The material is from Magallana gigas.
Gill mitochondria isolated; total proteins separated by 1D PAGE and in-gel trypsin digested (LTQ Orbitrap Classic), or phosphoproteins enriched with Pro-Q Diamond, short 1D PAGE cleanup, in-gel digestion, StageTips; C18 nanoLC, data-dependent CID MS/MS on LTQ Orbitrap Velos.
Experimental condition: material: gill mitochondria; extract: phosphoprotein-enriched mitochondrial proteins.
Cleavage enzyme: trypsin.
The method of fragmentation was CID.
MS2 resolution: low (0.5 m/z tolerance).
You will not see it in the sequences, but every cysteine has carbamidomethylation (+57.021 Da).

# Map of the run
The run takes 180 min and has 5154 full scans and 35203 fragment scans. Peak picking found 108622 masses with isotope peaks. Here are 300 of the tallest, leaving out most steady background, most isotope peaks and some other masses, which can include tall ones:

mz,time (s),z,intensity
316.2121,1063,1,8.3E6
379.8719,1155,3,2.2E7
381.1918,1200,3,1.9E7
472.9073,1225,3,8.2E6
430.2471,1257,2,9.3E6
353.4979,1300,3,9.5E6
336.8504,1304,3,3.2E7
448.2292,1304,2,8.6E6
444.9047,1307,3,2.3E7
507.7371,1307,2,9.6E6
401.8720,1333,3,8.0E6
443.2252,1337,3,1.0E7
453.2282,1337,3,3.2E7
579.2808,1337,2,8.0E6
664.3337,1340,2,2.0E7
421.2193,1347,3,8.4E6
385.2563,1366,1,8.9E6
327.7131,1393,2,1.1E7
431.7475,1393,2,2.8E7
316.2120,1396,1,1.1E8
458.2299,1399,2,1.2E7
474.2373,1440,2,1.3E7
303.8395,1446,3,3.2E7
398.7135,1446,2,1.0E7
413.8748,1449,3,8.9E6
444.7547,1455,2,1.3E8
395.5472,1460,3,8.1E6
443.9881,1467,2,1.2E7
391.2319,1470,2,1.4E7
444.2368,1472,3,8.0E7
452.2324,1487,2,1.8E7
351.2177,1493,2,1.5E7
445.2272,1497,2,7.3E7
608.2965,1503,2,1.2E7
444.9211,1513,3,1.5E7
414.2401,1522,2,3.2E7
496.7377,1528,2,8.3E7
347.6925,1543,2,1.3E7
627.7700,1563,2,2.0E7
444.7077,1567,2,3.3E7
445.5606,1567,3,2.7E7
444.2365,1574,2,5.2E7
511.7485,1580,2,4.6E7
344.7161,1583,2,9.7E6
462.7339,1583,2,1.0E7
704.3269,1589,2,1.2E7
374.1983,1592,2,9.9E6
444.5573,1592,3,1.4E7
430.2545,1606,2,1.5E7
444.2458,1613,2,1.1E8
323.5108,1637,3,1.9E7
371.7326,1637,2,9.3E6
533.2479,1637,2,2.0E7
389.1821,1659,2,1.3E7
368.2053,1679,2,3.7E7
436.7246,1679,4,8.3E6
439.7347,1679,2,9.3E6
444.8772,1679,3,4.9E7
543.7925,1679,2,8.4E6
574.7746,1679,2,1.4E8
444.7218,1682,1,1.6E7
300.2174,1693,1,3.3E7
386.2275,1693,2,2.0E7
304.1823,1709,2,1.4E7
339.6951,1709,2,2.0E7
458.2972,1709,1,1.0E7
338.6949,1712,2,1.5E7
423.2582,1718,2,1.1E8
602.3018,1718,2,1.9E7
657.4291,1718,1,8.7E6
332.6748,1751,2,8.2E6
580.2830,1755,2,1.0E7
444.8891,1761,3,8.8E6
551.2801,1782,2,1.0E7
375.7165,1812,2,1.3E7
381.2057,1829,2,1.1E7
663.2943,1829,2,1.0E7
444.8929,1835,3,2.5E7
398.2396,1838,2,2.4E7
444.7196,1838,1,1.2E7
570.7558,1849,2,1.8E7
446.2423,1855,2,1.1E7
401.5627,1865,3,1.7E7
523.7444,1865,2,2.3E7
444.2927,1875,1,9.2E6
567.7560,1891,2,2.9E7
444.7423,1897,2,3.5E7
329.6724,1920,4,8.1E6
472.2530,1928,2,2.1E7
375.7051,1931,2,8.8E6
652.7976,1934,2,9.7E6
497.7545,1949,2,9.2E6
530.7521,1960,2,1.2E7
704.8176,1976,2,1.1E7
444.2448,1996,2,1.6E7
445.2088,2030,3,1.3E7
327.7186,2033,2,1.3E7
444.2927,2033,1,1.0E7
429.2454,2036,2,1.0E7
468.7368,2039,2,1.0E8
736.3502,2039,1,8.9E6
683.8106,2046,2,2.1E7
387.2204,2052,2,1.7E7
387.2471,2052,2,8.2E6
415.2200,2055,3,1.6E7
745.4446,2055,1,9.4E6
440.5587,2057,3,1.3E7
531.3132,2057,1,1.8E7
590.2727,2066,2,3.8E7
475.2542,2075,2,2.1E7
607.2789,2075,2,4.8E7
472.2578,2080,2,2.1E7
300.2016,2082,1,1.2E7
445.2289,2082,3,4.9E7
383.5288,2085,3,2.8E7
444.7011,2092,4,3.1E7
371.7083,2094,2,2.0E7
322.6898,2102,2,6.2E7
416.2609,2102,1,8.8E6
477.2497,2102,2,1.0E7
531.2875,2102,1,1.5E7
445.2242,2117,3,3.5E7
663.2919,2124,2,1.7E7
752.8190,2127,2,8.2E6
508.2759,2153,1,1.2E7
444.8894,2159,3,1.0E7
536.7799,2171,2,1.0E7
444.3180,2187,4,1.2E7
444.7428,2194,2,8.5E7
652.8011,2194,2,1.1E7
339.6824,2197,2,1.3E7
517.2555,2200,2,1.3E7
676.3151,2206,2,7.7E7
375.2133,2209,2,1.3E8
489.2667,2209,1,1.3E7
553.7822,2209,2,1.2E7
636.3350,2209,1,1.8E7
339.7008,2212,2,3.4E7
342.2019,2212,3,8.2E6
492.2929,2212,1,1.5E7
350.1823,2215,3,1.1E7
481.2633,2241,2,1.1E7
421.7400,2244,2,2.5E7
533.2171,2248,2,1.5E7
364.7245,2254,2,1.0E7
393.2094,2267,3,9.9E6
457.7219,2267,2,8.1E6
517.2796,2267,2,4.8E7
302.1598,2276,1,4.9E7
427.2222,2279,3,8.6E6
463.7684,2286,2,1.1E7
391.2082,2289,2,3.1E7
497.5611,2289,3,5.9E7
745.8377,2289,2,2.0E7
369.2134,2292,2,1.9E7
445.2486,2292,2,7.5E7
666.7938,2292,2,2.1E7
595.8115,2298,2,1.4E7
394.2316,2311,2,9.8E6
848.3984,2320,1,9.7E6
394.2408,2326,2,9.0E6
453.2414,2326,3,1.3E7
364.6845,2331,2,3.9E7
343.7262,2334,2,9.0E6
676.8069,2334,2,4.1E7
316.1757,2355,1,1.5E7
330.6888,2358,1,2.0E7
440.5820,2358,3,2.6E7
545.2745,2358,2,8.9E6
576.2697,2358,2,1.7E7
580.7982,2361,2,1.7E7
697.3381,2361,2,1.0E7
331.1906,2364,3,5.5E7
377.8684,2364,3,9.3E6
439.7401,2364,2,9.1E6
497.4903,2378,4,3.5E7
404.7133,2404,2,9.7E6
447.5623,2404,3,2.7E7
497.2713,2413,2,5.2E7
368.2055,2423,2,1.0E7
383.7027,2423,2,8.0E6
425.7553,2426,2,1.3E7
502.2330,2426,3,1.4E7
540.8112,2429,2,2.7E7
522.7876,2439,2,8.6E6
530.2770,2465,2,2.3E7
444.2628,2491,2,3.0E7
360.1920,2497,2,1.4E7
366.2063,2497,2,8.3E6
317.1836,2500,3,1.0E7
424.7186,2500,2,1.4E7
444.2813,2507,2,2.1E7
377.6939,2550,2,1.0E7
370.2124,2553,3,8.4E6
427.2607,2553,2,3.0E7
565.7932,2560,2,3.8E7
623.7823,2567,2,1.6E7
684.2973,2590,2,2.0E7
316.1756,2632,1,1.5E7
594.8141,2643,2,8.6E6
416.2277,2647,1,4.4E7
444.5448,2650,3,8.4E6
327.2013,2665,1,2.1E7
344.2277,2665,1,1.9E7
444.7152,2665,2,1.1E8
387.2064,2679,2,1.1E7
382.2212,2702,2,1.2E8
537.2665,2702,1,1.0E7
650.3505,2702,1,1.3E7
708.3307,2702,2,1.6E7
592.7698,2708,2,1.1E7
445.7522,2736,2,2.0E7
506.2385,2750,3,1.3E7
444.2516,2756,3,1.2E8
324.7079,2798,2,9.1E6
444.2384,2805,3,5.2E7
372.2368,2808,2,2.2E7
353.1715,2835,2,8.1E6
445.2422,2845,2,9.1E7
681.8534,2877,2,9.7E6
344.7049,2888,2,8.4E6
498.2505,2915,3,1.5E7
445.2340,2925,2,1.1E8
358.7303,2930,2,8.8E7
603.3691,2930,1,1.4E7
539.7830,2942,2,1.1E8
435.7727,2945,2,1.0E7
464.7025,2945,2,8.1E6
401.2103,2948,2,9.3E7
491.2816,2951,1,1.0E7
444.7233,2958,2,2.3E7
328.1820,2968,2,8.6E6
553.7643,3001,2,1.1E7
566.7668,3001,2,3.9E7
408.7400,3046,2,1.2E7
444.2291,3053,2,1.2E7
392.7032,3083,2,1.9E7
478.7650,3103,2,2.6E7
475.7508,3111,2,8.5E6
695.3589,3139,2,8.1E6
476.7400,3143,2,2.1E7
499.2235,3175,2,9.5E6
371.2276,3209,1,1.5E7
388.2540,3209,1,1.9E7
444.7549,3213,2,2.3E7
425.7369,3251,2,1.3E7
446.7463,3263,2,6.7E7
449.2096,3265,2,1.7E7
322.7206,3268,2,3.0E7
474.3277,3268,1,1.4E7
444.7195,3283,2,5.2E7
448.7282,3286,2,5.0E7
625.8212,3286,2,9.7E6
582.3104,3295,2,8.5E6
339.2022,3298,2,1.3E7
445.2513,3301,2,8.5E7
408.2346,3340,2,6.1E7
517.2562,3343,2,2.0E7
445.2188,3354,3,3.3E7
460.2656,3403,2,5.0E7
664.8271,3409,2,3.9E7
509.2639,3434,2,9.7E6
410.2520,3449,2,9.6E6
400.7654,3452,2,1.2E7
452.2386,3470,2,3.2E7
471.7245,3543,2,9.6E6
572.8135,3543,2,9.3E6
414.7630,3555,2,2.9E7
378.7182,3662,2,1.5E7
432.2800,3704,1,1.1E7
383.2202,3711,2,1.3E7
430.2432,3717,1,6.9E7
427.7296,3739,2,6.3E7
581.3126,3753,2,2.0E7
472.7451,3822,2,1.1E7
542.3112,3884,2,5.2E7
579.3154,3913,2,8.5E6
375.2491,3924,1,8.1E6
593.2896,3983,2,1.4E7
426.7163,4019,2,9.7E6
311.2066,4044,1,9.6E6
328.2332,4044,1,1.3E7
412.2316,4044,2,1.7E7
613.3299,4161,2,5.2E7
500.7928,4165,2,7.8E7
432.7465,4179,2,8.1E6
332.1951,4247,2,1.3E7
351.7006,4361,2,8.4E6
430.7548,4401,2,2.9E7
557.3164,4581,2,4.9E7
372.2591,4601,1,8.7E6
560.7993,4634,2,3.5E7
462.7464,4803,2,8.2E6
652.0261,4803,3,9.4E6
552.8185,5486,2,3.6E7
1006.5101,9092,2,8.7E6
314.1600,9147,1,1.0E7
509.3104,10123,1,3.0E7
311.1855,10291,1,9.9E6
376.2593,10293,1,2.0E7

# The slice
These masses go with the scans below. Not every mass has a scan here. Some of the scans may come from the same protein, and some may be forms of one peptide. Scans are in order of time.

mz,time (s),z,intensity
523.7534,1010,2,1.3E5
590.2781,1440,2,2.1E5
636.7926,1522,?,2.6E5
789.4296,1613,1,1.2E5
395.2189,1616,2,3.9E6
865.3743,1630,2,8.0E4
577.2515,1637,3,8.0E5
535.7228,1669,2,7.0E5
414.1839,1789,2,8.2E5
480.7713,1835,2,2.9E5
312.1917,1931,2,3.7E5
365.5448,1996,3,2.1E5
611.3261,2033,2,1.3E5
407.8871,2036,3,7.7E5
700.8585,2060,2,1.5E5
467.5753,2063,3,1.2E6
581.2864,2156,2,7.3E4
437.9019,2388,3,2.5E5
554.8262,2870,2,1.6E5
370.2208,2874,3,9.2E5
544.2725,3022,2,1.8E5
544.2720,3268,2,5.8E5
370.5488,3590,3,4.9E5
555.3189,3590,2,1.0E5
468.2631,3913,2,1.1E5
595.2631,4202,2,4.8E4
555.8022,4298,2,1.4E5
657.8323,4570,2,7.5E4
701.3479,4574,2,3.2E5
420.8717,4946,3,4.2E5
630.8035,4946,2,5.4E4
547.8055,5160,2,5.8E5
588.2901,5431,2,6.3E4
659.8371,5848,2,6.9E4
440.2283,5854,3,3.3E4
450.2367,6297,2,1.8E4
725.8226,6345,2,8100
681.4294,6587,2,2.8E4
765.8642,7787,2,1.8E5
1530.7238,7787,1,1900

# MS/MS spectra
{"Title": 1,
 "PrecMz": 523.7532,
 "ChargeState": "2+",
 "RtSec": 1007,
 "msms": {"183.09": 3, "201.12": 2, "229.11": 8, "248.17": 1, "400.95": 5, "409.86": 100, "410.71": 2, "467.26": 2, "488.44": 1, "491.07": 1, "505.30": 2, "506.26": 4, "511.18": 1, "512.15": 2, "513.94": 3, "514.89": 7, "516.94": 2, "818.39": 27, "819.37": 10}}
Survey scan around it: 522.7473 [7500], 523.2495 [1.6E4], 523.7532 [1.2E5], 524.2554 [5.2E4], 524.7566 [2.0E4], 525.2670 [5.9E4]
Call: LDPNTEETK (confident)
Protein: Elongation factor 1-gamma (A0A8W8I0T1, Magallana gigas)
Ion assignments:
248.17: y2
506.26: y4
818.39: y7
409.86: y7 2+
229.11: b2
201.12: a2
514.89: prec-H2O 2+
819.37: y7 isotope

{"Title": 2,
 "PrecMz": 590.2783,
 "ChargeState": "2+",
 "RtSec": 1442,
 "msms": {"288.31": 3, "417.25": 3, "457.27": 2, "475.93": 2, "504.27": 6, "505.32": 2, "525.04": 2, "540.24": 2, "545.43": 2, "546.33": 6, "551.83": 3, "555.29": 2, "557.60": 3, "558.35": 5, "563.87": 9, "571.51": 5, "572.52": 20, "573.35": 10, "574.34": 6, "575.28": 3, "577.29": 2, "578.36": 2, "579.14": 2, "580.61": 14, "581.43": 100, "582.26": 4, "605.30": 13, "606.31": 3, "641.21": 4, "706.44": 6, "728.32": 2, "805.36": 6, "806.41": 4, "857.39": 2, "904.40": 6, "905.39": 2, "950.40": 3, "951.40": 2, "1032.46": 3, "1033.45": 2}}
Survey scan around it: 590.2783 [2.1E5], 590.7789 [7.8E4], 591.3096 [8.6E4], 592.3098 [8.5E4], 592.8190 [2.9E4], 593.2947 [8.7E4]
Call: QTDETTSELR (confident)
Protein: Uncharacterized protein (CGI_10023968, K1QG73, Magallana gigas)
Ion assignments:
288.31: y2
417.25: y3
504.27: y4
605.30: y5
706.44: y6
950.40: y8
575.28: b5
457.27: b4-NH3
558.35: b5-NH3
581.43: prec-H2O 2+
505.32: y4 isotope
606.31: y5 isotope
951.40: y8 isotope

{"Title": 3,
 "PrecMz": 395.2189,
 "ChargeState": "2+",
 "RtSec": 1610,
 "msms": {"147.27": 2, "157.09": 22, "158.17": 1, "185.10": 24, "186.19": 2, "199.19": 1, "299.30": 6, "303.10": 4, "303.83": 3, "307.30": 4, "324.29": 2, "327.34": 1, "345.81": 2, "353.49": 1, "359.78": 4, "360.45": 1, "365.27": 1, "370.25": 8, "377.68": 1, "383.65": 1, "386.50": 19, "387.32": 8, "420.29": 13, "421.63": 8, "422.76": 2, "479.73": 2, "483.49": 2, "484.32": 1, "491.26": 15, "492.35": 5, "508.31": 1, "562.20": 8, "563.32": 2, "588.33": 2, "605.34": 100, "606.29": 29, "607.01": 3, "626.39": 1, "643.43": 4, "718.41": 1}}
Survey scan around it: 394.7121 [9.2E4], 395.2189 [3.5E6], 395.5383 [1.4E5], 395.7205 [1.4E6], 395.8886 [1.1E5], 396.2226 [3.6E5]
Call: ALNALCK (confident)
Protein: Enoyl-CoA hydratase, mitochondrial (A0A8W8ICD2, Magallana gigas)
Ion assignments:
307.30: y2
420.29: y3
491.26: y4
605.34: y5
303.10: y5 2+
359.78: y6 2+
185.10: b2
299.30: b3
370.25: b4
643.43: b6
157.09: a2
386.50: prec-H2O 2+
492.35: y4 isotope
606.29: y5 isotope

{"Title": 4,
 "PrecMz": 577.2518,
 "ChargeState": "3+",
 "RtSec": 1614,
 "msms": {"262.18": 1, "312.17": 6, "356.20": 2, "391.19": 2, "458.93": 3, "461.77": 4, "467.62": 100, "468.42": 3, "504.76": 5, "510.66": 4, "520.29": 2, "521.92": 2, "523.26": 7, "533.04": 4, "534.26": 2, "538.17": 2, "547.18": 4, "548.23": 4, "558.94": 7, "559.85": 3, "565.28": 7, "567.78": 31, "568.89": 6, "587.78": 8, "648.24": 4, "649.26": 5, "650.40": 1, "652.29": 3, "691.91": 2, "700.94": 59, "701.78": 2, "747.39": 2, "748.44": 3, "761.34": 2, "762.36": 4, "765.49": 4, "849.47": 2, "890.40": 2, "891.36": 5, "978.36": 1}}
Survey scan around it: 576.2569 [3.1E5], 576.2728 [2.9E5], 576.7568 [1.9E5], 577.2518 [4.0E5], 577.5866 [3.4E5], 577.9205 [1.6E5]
Call: EAEPEEEEEEEKPR (fairly confident)
Protein: Elongation factor 1-gamma (A0A8W8I0T1, Magallana gigas)
Ion assignments:
458.93: y7 2+
523.26: y8 2+
587.78: y9 2+
652.29: y10 2+
700.94: y11 2+
467.62: y11 3+
765.49: y12 2+
312.17: b3-H2O

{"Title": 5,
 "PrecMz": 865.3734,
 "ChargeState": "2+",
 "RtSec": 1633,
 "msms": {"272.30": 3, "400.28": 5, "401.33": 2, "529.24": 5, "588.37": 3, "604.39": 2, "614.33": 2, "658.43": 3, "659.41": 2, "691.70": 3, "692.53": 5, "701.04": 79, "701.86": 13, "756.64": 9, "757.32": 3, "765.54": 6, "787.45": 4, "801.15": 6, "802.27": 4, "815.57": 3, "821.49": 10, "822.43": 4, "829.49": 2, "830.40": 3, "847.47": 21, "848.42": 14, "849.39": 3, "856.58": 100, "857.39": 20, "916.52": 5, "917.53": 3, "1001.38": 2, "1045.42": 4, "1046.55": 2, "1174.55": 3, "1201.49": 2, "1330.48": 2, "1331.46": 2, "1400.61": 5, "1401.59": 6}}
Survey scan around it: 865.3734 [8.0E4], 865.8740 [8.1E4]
Call: EAEPEEEEEEEKPR (confident)
Protein: Elongation factor 1-gamma (A0A8W8I0T1, Magallana gigas)
Ion assignments:
272.30: y2
400.28: y3
529.24: y4
658.43: y5
787.45: y6
916.52: y7
1045.42: y8
1174.55: y9
1400.61: y11
701.04: y11 2+
765.54: y12 2+
801.15: y13 2+
1201.49: b10
1330.48: b11
756.64: y12-H2O 2+
856.58: prec-H2O 2+
917.53: y7 isotope
1046.55: y8 isotope
1331.46: b11 isotope

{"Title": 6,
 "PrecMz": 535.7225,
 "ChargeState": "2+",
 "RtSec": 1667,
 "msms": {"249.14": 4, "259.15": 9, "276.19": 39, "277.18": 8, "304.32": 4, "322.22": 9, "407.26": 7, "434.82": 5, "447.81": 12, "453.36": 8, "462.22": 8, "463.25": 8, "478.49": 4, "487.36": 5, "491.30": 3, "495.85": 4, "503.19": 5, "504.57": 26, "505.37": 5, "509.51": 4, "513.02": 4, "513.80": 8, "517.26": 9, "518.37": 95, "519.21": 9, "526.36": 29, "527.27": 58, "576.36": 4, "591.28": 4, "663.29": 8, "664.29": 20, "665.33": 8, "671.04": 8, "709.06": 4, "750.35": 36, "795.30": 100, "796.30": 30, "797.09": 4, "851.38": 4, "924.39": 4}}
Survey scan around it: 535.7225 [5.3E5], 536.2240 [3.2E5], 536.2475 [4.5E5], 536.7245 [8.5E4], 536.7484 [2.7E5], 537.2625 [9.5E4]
Call: FQMCNQDK (confident)
Protein: Cytochrome c oxidase subunit 6B1 (CGI_10012919, K1REQ4, Magallana gigas)
Ion assignments:
664.29: y5
795.30: y6
462.22: y7 2+
276.19: b2
407.26: b3
924.39: b7
487.36: y4-NH3
259.15: b2-NH3
663.29: b5-H2O
665.33: y5 isotope
796.30: y6 isotope

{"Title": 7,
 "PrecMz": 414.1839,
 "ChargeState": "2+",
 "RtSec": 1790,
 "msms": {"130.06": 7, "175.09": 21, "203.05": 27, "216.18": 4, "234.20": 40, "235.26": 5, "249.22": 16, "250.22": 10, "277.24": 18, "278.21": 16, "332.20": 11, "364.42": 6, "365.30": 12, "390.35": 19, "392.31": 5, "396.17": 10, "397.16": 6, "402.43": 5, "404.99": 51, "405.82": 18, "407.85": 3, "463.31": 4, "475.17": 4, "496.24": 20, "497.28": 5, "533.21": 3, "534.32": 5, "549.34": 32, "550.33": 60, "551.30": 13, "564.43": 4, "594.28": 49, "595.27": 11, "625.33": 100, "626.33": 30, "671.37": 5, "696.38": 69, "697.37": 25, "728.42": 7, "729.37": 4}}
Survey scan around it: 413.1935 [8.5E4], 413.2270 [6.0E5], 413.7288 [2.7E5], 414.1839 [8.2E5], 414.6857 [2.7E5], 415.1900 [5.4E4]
Call: MAEFDSK (fairly confident)
Protein: Elongation factor 1-gamma (A0A8W8I0T1, Magallana gigas)
Ion assignments:
234.20: y2
496.24: y4
625.33: y5
696.38: y6
203.05: b2
332.20: b3
594.28: b5
130.06: y1-NH3
216.18: y2-H2O
175.09: a2
404.99: prec-H2O 2+
497.28: y4 isotope
595.27: b5 isotope
626.33: y5 isotope
697.37: y6 isotope

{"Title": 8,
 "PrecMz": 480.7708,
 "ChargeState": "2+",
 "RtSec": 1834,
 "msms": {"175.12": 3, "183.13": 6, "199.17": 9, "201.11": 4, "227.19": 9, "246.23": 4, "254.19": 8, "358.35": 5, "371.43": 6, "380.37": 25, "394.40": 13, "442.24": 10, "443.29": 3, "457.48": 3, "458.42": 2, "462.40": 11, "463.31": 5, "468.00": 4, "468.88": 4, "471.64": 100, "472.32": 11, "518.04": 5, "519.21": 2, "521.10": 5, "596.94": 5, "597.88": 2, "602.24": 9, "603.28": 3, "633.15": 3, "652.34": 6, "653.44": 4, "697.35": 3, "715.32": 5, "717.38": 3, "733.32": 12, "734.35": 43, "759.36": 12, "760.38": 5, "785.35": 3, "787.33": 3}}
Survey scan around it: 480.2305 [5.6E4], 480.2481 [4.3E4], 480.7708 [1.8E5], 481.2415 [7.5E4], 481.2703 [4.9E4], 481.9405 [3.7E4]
Call: LLTNSADVK (confident)
Protein: Stabilin-2 (A0A8W8LXQ3, Magallana gigas)
Ion assignments:
246.23: y2
734.35: y7
227.19: b2
442.24: b4
715.32: b7
717.38: y7-NH3
697.35: b7-H2O
199.17: a2
471.64: prec-H2O 2+
443.29: b4 isotope

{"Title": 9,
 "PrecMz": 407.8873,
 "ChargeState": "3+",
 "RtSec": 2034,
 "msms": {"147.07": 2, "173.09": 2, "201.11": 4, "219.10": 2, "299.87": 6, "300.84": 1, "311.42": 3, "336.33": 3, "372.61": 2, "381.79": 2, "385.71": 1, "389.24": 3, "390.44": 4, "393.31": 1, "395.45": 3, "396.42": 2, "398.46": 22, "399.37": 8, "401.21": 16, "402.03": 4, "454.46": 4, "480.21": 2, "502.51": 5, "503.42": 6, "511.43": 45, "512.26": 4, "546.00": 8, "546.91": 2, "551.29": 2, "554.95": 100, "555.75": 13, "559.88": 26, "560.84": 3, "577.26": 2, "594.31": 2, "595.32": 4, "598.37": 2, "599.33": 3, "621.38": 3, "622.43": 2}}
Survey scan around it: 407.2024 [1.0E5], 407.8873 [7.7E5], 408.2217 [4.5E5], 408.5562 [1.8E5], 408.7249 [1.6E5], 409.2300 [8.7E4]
Call: LSNSPDKFSVK (confident)
Protein: Amine oxidase domain-containing protein (A0A8W8NMS1, Magallana gigas)
Ion assignments:
147.07: y1
454.46: y8 2+
511.43: y9 2+
554.95: y10 2+
201.11: b2
173.09: a2

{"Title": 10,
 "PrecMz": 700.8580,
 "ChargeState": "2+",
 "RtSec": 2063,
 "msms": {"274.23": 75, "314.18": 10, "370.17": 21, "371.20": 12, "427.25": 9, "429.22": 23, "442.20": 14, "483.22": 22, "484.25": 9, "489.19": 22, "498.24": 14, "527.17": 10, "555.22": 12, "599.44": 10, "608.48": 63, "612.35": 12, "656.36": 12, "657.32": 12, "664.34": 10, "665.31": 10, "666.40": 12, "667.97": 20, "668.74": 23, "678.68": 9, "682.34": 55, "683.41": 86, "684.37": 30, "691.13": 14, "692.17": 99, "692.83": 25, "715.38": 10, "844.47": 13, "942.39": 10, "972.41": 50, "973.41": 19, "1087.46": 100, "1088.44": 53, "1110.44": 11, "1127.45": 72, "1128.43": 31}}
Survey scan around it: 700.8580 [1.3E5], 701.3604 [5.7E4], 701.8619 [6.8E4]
Call: NAKN(+0.98)GAEQVVDVR (confident)
Protein: Rhodanese domain-containing protein (A0A8W8I9F3, Magallana gigas)
Ion assignments:
274.23: y2
715.38: y6
844.47: y7
972.41: y9
1087.46: y10
608.48: y11 2+
314.18: b3
429.22: b4
1127.45: b11
599.44: y11-H2O 2+
1110.44: b11-NH3
692.17: prec-H2O 2+
973.41: y9 isotope
1088.44: y10 isotope
1128.43: b11 isotope

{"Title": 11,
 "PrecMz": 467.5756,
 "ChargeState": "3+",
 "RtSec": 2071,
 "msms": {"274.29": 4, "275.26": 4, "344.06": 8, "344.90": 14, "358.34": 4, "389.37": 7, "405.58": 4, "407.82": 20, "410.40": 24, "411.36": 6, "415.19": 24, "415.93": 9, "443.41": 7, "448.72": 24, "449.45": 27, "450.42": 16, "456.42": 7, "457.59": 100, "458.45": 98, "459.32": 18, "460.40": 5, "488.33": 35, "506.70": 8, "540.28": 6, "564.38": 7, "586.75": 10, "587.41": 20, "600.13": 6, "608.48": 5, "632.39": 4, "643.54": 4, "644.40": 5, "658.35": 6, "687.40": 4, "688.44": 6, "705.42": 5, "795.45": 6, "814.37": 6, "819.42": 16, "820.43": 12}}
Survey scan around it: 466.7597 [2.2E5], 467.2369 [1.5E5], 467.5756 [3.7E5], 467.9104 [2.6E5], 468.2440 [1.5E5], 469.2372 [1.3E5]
Call: NAKN(+0.98)GAEQVVDVR (fairly confident)
Protein: Rhodanese domain-containing protein (A0A8W8I9F3, Magallana gigas)
Ion assignments:
274.29: y2
389.37: y3
488.33: y4
587.41: y5
358.34: y6 2+
608.48: y11 2+
344.06: b7 2+
814.37: b8
407.82: b8 2+
457.59: b9 2+
564.38: b11 2+
449.45: y8-H2O 2+

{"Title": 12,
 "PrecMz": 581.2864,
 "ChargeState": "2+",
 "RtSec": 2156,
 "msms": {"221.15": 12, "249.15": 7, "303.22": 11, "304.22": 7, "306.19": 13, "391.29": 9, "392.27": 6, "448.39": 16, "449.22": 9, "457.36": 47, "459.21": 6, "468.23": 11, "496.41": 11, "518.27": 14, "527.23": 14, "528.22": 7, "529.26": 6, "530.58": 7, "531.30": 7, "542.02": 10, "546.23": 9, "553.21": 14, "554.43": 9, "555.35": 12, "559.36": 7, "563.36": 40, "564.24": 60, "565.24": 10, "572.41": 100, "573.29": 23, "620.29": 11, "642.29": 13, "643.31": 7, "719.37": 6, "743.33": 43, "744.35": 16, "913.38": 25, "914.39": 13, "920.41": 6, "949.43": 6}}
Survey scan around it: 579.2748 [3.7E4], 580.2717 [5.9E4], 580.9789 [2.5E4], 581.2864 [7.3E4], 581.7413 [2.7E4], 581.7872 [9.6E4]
Call: NAEQVTAICR (doubtful); alternatively TFSISDAHQR (doubtful)
Protein: T-lymphoma invasion and metastasis-inducing protein 2 (A0A8W8JQ97, Magallana gigas), if the peptide is right
Ion assignments (best match):
448.39: y3
620.29: y5
719.37: y6
542.02: b5
572.41: prec-H2O 2+

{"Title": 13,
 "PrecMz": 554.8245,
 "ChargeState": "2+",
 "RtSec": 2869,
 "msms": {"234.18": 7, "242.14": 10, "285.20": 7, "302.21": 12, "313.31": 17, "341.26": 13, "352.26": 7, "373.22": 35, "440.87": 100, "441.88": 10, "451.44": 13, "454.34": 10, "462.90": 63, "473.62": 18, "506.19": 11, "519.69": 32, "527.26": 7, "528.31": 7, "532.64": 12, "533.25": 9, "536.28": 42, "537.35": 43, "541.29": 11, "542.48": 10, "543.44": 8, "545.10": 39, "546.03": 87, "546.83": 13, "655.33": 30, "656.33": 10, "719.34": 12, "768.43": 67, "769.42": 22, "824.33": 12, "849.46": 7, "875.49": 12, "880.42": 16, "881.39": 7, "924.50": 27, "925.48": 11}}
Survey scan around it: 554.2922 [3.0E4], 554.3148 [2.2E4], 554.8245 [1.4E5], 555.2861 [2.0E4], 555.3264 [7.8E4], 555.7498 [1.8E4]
Call: ALGVLNGHLSK (confident)
Protein: Elongation factor 1-gamma (A0A8W8I0T1, Magallana gigas)
Ion assignments:
234.18: y2
541.29: y5
655.33: y6
768.43: y7
924.50: y9
462.90: y9 2+
519.69: y10 2+
242.14: b3
341.26: b4
454.34: b5
875.49: b9
849.46: y8-H2O
546.03: prec-H2O 2+
656.33: y6 isotope
769.42: y7 isotope
925.48: y9 isotope

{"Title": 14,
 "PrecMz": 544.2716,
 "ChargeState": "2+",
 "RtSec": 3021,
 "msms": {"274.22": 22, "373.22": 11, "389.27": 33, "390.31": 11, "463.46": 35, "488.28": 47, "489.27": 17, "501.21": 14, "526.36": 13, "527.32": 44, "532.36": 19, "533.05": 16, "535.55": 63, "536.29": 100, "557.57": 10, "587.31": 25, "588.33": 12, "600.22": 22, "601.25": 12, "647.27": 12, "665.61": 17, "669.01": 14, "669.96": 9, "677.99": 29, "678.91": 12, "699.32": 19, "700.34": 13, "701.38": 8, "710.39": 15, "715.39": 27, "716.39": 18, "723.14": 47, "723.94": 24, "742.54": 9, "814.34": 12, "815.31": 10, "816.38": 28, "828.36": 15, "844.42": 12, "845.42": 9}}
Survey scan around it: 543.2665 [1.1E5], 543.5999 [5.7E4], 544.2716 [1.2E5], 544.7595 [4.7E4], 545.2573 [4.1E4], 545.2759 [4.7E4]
Relative to scan 10, this peptide measures about 313.17 Da lighter. Recurring here: scan 10's y2, y6 and y7. Moved by the same mass: scan 10's b11 to 814.34 (b8 here).
Call: N(+0.98)GAEQVVDVR (fairly confident)
Protein: Rhodanese domain-containing protein (A0A8W8I9F3, Magallana gigas)
Ion assignments:
274.22: y2
389.27: y3
488.28: y4
587.31: y5
715.39: y6
844.42: y7
373.22: b4
501.21: b5
600.22: b6
699.32: b7
814.34: b8
535.55: prec-H2O 2+
390.31: y3 isotope
489.27: y4 isotope
588.33: y5 isotope

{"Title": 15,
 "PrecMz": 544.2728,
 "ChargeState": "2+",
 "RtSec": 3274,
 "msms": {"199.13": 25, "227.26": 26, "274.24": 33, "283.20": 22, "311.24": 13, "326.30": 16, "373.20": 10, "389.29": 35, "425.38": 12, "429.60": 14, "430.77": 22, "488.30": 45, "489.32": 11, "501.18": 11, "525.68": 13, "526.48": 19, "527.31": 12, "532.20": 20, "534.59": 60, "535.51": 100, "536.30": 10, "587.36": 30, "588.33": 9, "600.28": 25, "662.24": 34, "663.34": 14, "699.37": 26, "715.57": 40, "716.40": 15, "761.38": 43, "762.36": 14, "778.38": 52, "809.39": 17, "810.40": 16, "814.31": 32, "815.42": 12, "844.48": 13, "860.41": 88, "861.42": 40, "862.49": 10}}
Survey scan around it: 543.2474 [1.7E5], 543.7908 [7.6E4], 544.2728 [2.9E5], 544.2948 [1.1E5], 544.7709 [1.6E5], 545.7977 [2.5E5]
Same precursor as scan 14, but 4 min later. Shared peaks include scan 14's b7, b8, y2, y3, y4, y5, y6 and y7.
Call: N(+0.98)GAEQVVDVR (fairly confident)
Protein: Rhodanese domain-containing protein (A0A8W8I9F3, Magallana gigas)
Ion assignments:
274.24: y2
389.29: y3
488.30: y4
587.36: y5
715.57: y6
844.48: y7
373.20: b4
501.18: b5
600.28: b6
699.37: b7
814.31: b8
535.51: prec-H2O 2+
489.32: y4 isotope
588.33: y5 isotope
716.40: y6 isotope
815.42: b8 isotope

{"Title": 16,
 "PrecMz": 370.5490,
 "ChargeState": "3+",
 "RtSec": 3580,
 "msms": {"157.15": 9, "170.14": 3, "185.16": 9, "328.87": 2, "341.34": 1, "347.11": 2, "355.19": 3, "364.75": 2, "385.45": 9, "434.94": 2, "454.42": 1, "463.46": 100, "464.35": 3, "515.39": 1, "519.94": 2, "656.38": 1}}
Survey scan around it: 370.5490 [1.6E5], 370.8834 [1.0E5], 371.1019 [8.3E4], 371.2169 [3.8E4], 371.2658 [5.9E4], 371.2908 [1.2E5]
Call: ALGVLN(+0.98)GHLSK (fairly confident)
Protein: Elongation factor 1-gamma (A0A8W8I0T1, Magallana gigas)
Ion assignments:
656.38: y6
385.45: y7 2+
463.46: y9 2+
519.94: y10 2+
185.16: b2
454.42: b5
157.15: a2

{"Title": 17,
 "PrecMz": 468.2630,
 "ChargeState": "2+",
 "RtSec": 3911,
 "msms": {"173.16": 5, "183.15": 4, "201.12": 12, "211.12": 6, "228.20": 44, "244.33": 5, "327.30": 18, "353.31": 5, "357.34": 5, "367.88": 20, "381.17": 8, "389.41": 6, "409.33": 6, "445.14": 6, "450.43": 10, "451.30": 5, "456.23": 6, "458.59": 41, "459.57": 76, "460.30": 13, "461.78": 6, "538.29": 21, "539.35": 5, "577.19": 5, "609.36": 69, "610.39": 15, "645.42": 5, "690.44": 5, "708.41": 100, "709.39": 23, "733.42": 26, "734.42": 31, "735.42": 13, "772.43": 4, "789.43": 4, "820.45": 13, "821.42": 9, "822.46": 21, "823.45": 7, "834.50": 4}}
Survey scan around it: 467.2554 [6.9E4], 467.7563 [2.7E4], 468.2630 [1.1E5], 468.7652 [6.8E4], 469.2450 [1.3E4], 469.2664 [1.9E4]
Call: INVAEYVK (confident)
Protein: protein-tyrosine-phosphatase (A0A8W8MG27, Magallana gigas)
Ion assignments:
409.33: y3
538.29: y4
609.36: y5
708.41: y6
822.46: y7
228.20: b2
327.30: b3
789.43: b7
211.12: b2-NH3
381.17: b4-NH3
772.43: b7-NH3
459.57: prec-H2O 2+
539.35: y4 isotope
610.39: y5 isotope
709.39: y6 isotope
823.45: y7 isotope

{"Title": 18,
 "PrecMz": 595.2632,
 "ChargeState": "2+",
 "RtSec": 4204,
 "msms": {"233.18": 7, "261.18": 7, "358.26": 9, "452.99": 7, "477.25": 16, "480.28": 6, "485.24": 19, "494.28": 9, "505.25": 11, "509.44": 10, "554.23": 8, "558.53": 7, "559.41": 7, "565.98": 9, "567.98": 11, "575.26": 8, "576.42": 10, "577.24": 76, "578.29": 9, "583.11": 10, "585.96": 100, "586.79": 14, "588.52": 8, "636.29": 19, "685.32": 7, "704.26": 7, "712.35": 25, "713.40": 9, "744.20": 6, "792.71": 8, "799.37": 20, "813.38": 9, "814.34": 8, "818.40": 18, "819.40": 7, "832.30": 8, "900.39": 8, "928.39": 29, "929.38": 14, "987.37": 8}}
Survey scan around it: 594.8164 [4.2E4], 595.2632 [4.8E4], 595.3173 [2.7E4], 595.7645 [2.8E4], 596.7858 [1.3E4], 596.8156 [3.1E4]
Call: DSSTYMFNPK (confident)
Protein: a variant or close relative of Amine oxidase domain-containing protein (A0A8W8NMS1, Magallana gigas)
Ion assignments:
358.26: y3
505.25: y4
636.29: y5
799.37: y6
900.39: y7
987.37: y8
494.28: y8 2+
554.23: b5
685.32: b6
832.30: b7
485.24: y8-H2O 2+
928.39: b8-H2O
585.96: prec-H2O 2+
929.38: b8-H2O isotope

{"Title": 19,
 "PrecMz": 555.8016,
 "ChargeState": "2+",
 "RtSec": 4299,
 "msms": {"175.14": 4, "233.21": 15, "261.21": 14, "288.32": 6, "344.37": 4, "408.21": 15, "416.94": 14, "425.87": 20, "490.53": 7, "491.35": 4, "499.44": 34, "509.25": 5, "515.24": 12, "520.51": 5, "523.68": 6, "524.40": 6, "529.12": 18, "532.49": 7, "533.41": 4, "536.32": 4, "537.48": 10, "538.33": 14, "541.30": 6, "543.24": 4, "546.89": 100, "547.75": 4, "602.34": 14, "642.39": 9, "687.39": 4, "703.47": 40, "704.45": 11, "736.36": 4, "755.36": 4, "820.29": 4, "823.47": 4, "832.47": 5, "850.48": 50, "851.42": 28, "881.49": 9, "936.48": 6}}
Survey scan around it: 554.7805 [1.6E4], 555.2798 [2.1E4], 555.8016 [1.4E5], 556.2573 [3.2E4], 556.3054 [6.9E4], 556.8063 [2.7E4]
Call: IFM(+15.99)TSNLIR (confident)
Protein: Elongation factor 1-gamma (A0A8W8I0T1, Magallana gigas)
Ion assignments:
175.14: y1
288.32: y2
515.24: y4
602.34: y5
703.47: y6
850.48: y7
425.87: y7 2+
499.44: y8 2+
261.21: b2
408.21: b3
509.25: b4
823.47: b7
936.48: b8
832.47: y7-H2O
416.94: y7-H2O 2+
233.21: a2
546.89: prec-H2O 2+
704.45: y6 isotope
851.42: y7 isotope

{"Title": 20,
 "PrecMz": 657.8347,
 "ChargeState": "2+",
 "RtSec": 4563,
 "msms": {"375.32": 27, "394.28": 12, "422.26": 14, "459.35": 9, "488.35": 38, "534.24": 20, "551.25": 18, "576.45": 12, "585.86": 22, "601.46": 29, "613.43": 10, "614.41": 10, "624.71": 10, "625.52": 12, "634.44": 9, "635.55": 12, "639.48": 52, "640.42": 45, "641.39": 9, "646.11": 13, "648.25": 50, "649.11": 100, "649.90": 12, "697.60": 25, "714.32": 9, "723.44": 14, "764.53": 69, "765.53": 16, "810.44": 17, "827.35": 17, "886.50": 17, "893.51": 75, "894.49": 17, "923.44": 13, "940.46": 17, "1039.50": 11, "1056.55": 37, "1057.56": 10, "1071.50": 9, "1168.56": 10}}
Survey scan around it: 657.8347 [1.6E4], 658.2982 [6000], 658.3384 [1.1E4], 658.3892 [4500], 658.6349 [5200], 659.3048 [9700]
Call: SGNYEYIIVEK (confident)
Protein: Enoyl-CoA hydratase, mitochondrial (A0A8W8ICD2, Magallana gigas)
Ion assignments:
375.32: y3
488.35: y4
601.46: y5
764.53: y6
893.51: y7
1056.55: y8
585.86: y9 2+
422.26: b4
551.25: b5
714.32: b6
827.35: b7
940.46: b8
1039.50: b9
1168.56: b10
534.24: b5-NH3
810.44: b7-NH3
923.44: b8-NH3
394.28: a4
649.11: prec-H2O 2+
765.53: y6 isotope
894.49: y7 isotope
1057.56: y8 isotope

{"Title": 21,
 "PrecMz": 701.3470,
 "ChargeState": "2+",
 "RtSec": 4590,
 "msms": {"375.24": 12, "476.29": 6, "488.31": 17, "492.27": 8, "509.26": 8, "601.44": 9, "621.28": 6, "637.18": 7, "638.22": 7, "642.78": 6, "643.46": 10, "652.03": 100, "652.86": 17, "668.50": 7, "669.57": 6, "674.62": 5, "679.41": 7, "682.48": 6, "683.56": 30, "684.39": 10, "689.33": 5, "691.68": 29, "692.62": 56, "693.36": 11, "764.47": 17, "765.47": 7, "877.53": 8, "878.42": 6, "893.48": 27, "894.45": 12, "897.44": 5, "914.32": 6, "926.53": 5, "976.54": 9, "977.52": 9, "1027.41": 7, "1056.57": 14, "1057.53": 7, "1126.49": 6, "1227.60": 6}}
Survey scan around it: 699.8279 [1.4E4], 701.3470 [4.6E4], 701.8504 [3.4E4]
Against scan 20, the neutral mass is about 87.02 Da heavier. Recurring here: scan 20's y3, y4, y5, y6, y7 and y8. Moved by the same mass: scan 20's b4 to 509.26 (b5 here), b5 to 638.22 (b6 here), b7 to 914.32 (b8 here), b8 to 1027.41 (b9 here), b9 to 1126.49 (b10 here).
Call: SSGNYEYIIVEK (confident)
Protein: Enoyl-CoA hydratase, mitochondrial (A0A8W8ICD2, Magallana gigas)
Ion assignments:
375.24: y3
488.31: y4
601.44: y5
764.47: y6
893.48: y7
1056.57: y8
509.26: b5
638.22: b6
914.32: b8
1027.41: b9
1126.49: b10
492.27: b5-NH3
621.28: b6-NH3
897.44: b8-NH3
692.62: prec-H2O 2+
765.47: y6 isotope
894.45: y7 isotope
1057.53: y8 isotope

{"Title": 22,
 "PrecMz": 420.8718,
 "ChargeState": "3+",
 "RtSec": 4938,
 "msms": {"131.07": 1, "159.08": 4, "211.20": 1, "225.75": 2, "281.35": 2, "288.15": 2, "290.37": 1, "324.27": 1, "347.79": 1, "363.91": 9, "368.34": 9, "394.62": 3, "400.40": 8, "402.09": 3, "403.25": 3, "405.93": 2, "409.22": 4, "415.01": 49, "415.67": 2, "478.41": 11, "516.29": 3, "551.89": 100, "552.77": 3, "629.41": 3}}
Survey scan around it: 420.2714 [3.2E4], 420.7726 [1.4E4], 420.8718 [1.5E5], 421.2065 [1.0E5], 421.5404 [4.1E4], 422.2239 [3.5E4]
Call: GTFNFDEFKR (confident)
Protein: Elongation factor 1-gamma (A0A8W8I0T1, Magallana gigas)
Ion assignments:
478.41: y7 2+
551.89: y8 2+
368.34: y8 3+
159.08: b2
415.01: prec-H2O 3+

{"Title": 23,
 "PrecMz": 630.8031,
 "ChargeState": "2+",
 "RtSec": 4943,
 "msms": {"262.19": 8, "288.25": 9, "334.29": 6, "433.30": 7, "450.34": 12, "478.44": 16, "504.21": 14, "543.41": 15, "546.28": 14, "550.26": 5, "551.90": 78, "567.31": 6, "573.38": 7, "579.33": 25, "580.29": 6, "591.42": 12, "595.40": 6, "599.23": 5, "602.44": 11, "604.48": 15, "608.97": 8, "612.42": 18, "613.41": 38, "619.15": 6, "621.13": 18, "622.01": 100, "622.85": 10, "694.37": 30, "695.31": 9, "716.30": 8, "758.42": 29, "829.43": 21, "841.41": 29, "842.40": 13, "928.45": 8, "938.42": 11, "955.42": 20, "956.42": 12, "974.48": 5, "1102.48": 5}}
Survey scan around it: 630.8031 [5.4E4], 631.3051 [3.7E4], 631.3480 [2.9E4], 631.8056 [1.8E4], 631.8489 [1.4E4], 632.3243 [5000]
Call: GTFNFDEFKR (confident)
Protein: Elongation factor 1-gamma (A0A8W8I0T1, Magallana gigas)
Ion assignments:
450.34: y3
579.33: y4
694.37: y5
841.41: y6
955.42: y7
478.44: y7 2+
1102.48: y8
551.90: y8 2+
602.44: y9 2+
567.31: b5
433.30: y3-NH3
938.42: y7-NH3
288.25: b3-H2O
550.26: b5-NH3
622.01: prec-H2O 2+
580.29: y4 isotope
695.31: y5 isotope
842.40: y6 isotope
956.42: y7 isotope

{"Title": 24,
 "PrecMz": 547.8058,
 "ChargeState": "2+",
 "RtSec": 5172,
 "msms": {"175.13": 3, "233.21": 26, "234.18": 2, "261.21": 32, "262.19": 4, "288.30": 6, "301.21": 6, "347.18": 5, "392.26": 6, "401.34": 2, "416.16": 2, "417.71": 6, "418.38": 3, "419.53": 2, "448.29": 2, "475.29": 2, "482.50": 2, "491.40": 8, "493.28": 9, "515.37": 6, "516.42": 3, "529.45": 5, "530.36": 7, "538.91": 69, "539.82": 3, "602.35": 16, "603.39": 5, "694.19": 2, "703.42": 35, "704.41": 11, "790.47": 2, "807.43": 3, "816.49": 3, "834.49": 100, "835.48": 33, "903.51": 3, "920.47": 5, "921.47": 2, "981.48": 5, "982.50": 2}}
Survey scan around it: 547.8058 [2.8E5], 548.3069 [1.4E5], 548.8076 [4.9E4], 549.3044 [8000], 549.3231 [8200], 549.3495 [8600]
Against scan 19, the neutral mass is about 15.99 Da lighter. The peaks in common include that scan's b2, y1, y2, y4, y5 and y6. Moved by the same mass: scan 19's b3 to 392.26, b4 to 493.28, b7 to 807.43, b8 to 920.47, y7 to 834.49.
Call: IFMTSNLIR (confident)
Protein: Elongation factor 1-gamma (A0A8W8I0T1, Magallana gigas)
Ion assignments:
175.13: y1
288.30: y2
401.34: y3
515.37: y4
602.35: y5
703.42: y6
834.49: y7
417.71: y7 2+
981.48: y8
491.40: y8 2+
261.21: b2
392.26: b3
493.28: b4
807.43: b7
920.47: b8
816.49: y7-H2O
475.29: b4-H2O
790.47: b7-NH3
903.51: b8-NH3
233.21: a2
538.91: prec-H2O 2+
516.42: y4 isotope
603.39: y5 isotope
704.41: y6 isotope
835.48: y7 isotope
921.47: b8 isotope
982.50: y8 isotope

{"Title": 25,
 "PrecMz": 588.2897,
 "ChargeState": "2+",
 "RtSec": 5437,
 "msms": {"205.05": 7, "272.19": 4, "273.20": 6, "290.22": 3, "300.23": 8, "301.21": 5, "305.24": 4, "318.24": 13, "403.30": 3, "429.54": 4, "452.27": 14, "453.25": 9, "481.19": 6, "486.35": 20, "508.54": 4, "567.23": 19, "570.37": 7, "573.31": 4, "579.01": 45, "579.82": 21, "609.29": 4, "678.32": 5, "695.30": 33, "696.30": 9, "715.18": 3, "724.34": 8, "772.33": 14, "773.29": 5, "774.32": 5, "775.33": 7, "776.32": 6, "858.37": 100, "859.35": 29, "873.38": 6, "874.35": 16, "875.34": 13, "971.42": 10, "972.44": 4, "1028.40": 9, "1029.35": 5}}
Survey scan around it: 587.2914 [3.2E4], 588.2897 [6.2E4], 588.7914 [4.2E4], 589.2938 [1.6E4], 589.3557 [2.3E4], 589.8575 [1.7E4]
Call: FGIYQDFGTK (confident)
Protein: Alpha-galactosidase (A0A8W8JIN1, Magallana gigas)
Ion assignments:
305.24: y3
452.27: y4
567.23: y5
695.30: y6
858.37: y7
971.42: y8
486.35: y8 2+
1028.40: y9
205.05: b2
318.24: b3
481.19: b4
609.29: b5
724.34: b6
678.32: y6-NH3
300.23: b3-H2O
290.22: a3
579.01: prec-H2O 2+
696.30: y6 isotope
859.35: y7 isotope
972.44: y8 isotope

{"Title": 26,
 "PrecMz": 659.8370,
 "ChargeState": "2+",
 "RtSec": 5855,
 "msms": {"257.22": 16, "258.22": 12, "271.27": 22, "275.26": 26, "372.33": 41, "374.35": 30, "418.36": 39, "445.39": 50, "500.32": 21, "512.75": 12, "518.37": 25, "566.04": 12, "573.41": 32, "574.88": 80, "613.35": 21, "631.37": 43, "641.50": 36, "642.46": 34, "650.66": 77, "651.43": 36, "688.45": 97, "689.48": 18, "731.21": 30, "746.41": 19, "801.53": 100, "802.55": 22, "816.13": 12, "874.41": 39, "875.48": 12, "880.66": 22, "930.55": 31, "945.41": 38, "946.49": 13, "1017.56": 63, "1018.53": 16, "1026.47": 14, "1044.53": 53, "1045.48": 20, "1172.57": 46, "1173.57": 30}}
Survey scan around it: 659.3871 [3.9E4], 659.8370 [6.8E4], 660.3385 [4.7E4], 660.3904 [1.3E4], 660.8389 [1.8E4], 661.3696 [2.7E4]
Call: GLMSELDQAVQK (confident)
Protein: Enoyl-CoA hydratase, mitochondrial (A0A8W8ICD2, Magallana gigas)
Ion assignments:
275.26: y2
374.35: y3
445.39: y4
573.41: y5
688.45: y6
801.53: y7
930.55: y8
1017.56: y9
574.88: y10 2+
518.37: b5
631.37: b6
746.41: b7
874.41: b8
945.41: b9
1044.53: b10
1172.57: b11
257.22: y2-H2O
566.04: y10-H2O 2+
500.32: b5-H2O
613.35: b6-H2O
1026.47: b10-H2O
650.66: prec-H2O 2+
689.48: y6 isotope
802.55: y7 isotope
875.48: b8 isotope
946.49: b9 isotope
1018.53: y9 isotope
1045.48: b10 isotope
1173.57: b11 isotope

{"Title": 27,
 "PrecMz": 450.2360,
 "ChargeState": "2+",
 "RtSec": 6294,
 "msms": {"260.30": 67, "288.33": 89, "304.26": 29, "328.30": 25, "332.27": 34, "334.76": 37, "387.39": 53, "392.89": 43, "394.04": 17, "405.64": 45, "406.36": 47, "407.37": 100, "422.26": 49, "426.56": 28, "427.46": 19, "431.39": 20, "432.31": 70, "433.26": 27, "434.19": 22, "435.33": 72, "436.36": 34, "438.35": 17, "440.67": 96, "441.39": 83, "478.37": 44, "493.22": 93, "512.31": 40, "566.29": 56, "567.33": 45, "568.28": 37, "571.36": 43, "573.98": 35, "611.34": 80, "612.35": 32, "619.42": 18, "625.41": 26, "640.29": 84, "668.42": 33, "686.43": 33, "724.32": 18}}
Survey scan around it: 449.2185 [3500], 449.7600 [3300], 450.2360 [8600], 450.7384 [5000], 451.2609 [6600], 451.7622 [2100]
Call: no reliable match

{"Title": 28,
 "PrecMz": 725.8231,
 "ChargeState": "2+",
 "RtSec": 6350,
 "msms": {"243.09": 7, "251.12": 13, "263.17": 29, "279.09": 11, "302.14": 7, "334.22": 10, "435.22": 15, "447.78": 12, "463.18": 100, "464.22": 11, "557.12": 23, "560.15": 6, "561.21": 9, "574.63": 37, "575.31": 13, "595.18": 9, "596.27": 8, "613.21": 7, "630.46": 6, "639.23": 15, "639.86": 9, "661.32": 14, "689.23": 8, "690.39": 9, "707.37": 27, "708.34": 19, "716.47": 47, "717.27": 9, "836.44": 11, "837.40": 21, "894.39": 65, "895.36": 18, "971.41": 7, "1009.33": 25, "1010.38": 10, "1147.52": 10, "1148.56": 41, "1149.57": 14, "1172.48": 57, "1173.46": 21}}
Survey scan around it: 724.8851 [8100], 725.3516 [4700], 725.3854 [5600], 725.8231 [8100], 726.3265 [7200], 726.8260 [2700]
Call: FMYDPMADAYVK (fairly confident)
Protein: Ubiquitin carboxyl-terminal hydrolase 7 (A0A8W8IXV9, Magallana gigas)
Ion assignments:
595.18: y5
894.39: y8
447.78: y8 2+
1009.33: y9
1172.48: y10
279.09: b2
557.12: b4
971.41: b8
463.18: y4-NH3
251.12: a2
716.47: prec-H2O 2+
464.22: y4-NH3 isotope
895.36: y8 isotope
1010.38: y9 isotope
1173.46: y10 isotope

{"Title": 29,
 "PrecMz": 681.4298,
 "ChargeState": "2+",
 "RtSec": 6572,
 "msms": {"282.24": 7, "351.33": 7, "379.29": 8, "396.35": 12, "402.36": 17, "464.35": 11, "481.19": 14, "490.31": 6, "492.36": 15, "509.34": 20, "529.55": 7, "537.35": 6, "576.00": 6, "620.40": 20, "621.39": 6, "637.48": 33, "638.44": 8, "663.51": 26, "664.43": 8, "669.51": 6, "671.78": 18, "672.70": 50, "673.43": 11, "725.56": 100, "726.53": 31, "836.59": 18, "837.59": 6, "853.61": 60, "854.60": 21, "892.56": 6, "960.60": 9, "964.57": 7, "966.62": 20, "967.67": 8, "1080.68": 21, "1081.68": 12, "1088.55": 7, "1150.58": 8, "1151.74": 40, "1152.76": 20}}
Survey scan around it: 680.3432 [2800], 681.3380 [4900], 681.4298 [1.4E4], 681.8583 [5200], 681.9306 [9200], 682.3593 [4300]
Call: PLANLQPLILAAK (confident)
Protein: non-specific serine/threonine protein kinase (CGI_10011096, K1QXI4, Magallana gigas)
Ion assignments:
402.36: y4
725.56: y7
853.61: y8
966.62: y9
1080.68: y10
1151.74: y11
282.24: b3
396.35: b4
509.34: b5
637.48: b6
960.60: b9
836.59: y8-NH3
379.29: b4-NH3
492.36: b5-NH3
620.40: b6-NH3
672.70: prec-H2O 2+
621.39: b6-NH3 isotope
638.44: b6 isotope
726.53: y7 isotope
837.59: y8-NH3 isotope
854.60: y8 isotope
967.67: y9 isotope
1081.68: y10 isotope
1152.76: y11 isotope

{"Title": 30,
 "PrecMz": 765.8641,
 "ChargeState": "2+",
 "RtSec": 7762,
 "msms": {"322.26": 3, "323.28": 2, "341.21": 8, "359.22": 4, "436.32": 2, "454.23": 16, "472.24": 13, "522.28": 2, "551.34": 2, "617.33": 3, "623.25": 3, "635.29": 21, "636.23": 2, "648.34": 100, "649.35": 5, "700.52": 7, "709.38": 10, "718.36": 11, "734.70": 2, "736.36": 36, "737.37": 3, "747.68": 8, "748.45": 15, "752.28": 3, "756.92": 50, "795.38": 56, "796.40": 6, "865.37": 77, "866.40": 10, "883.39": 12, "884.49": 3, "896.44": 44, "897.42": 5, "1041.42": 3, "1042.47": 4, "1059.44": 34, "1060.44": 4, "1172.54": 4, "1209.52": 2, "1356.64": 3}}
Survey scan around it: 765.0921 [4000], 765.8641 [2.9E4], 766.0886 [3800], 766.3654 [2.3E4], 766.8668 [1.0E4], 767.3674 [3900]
Call: (+42.01)-ASGTLYTFPDNFR (confident)
Protein: Elongation factor 1-gamma (A0A8W8I0T1, Magallana gigas)
Ion assignments:
322.26: y2
436.32: y3
551.34: y4
648.34: y5
795.38: y6
896.44: y7
1059.44: y8
1172.54: y9
709.38: y12 2+
359.22: b4
472.24: b5
635.29: b6
736.36: b7
883.39: b8
1209.52: b11
1356.64: b12
1041.42: y8-H2O
1042.47: y8-NH3
700.52: y12-H2O 2+
341.21: b4-H2O
454.23: b5-H2O
617.33: b6-H2O
718.36: b7-H2O
865.37: b8-H2O
756.92: prec-H2O 2+
636.23: b6 isotope
649.35: y5 isotope
737.37: b7 isotope
796.40: y6 isotope
866.40: b8-H2O isotope
884.49: b8 isotope
897.42: y7 isotope
1060.44: y8 isotope

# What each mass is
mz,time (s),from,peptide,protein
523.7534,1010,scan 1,LDPNTEETK,Elongation factor 1-gamma (A0A8W8I0T1)
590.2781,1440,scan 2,QTDETTSELR,Uncharacterized protein (K1QG73)
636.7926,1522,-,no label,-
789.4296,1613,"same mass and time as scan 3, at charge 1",ALNALCK,"Enoyl-CoA hydratase, mitochondrial (A0A8W8ICD2)"
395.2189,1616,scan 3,ALNALCK,"Enoyl-CoA hydratase, mitochondrial (A0A8W8ICD2)"
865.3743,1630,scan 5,EAEPEEEEEEEKPR,Elongation factor 1-gamma (A0A8W8I0T1)
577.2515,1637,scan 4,EAEPEEEEEEEKPR,Elongation factor 1-gamma (A0A8W8I0T1)
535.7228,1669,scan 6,FQMCNQDK,Cytochrome c oxidase subunit 6B1 (K1REQ4)
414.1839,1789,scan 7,MAEFDSK,Elongation factor 1-gamma (A0A8W8I0T1)
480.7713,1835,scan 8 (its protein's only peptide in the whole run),LLTNSADVK,Stabilin-2 (A0A8W8LXQ3) (rests on one peptide)
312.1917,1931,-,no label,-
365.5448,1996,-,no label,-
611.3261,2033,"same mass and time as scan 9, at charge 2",LSNSPDKFSVK,Amine oxidase domain-containing protein (A0A8W8NMS1)
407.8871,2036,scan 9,LSNSPDKFSVK,Amine oxidase domain-containing protein (A0A8W8NMS1)
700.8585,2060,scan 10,NAKN(+0.98)GAEQVVDVR,Rhodanese domain-containing protein (A0A8W8I9F3)
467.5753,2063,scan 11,NAKN(+0.98)GAEQVVDVR,Rhodanese domain-containing protein (A0A8W8I9F3)
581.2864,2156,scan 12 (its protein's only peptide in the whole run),NAEQVTAICR (only a guess),"T-lymphoma invasion and metastasis-inducing protein 2 (A0A8W8JQ97), if the peptide is right (rests on one peptide)"
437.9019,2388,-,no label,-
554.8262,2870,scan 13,ALGVLNGHLSK,Elongation factor 1-gamma (A0A8W8I0T1)
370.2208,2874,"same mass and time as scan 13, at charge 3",ALGVLNGHLSK,Elongation factor 1-gamma (A0A8W8I0T1)
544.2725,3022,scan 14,N(+0.98)GAEQVVDVR,Rhodanese domain-containing protein (A0A8W8I9F3)
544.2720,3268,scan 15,N(+0.98)GAEQVVDVR,Rhodanese domain-containing protein (A0A8W8I9F3)
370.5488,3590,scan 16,ALGVLN(+0.98)GHLSK,Elongation factor 1-gamma (A0A8W8I0T1)
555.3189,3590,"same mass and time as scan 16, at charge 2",ALGVLN(+0.98)GHLSK,Elongation factor 1-gamma (A0A8W8I0T1)
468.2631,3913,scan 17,INVAEYVK,protein-tyrosine-phosphatase (A0A8W8MG27)
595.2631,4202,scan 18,DSSTYMFNPK,a variant or close relative of Amine oxidase domain-containing protein (A0A8W8NMS1)
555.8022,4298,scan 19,IFM(+15.99)TSNLIR,Elongation factor 1-gamma (A0A8W8I0T1)
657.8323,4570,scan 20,SGNYEYIIVEK,"Enoyl-CoA hydratase, mitochondrial (A0A8W8ICD2)"
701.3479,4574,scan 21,SSGNYEYIIVEK,"Enoyl-CoA hydratase, mitochondrial (A0A8W8ICD2)"
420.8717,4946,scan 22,GTFNFDEFKR,Elongation factor 1-gamma (A0A8W8I0T1)
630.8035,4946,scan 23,GTFNFDEFKR,Elongation factor 1-gamma (A0A8W8I0T1)
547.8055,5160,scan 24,IFMTSNLIR,Elongation factor 1-gamma (A0A8W8I0T1)
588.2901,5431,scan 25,FGIYQDFGTK,Alpha-galactosidase (A0A8W8JIN1)
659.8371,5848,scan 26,GLMSELDQAVQK,"Enoyl-CoA hydratase, mitochondrial (A0A8W8ICD2)"
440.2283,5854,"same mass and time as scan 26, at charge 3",GLMSELDQAVQK,"Enoyl-CoA hydratase, mitochondrial (A0A8W8ICD2)"
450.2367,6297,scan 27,no label,-
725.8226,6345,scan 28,FMYDPMADAYVK,Ubiquitin carboxyl-terminal hydrolase 7 (A0A8W8IXV9)
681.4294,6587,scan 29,PLANLQPLILAAK,non-specific serine/threonine protein kinase (K1QXI4)
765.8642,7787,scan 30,(+42.01)-ASGTLYTFPDNFR,Elongation factor 1-gamma (A0A8W8I0T1)
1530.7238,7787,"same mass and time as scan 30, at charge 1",(+42.01)-ASGTLYTFPDNFR,Elongation factor 1-gamma (A0A8W8I0T1)

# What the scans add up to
- Scans 1, 4, 5, 7, 13, 16, 19, 22, 23, 24 and 30: 7 peptides of Elongation factor 1-gamma (A0A8W8I0T1, Magallana gigas). These scans cover residues 2-14, 135-145, 210-216, 245-258, 270-279, 319-327 and 386-394 of its 419 residues.
- Scans 3, 20, 21 and 26: 4 peptides of Enoyl-CoA hydratase, mitochondrial (A0A8W8ICD2, Magallana gigas). These scans cover residues 35-46 and 63-81 of its 296 residues.
- Scans 9 and 18: 2 peptides of Amine oxidase domain-containing protein (A0A8W8NMS1, Magallana gigas) or of its close relatives.
- Scans 10, 11, 14 and 15: 2 peptides of Rhodanese domain-containing protein (A0A8W8I9F3, Magallana gigas). These scans cover residues 188-200 of its 297 residues.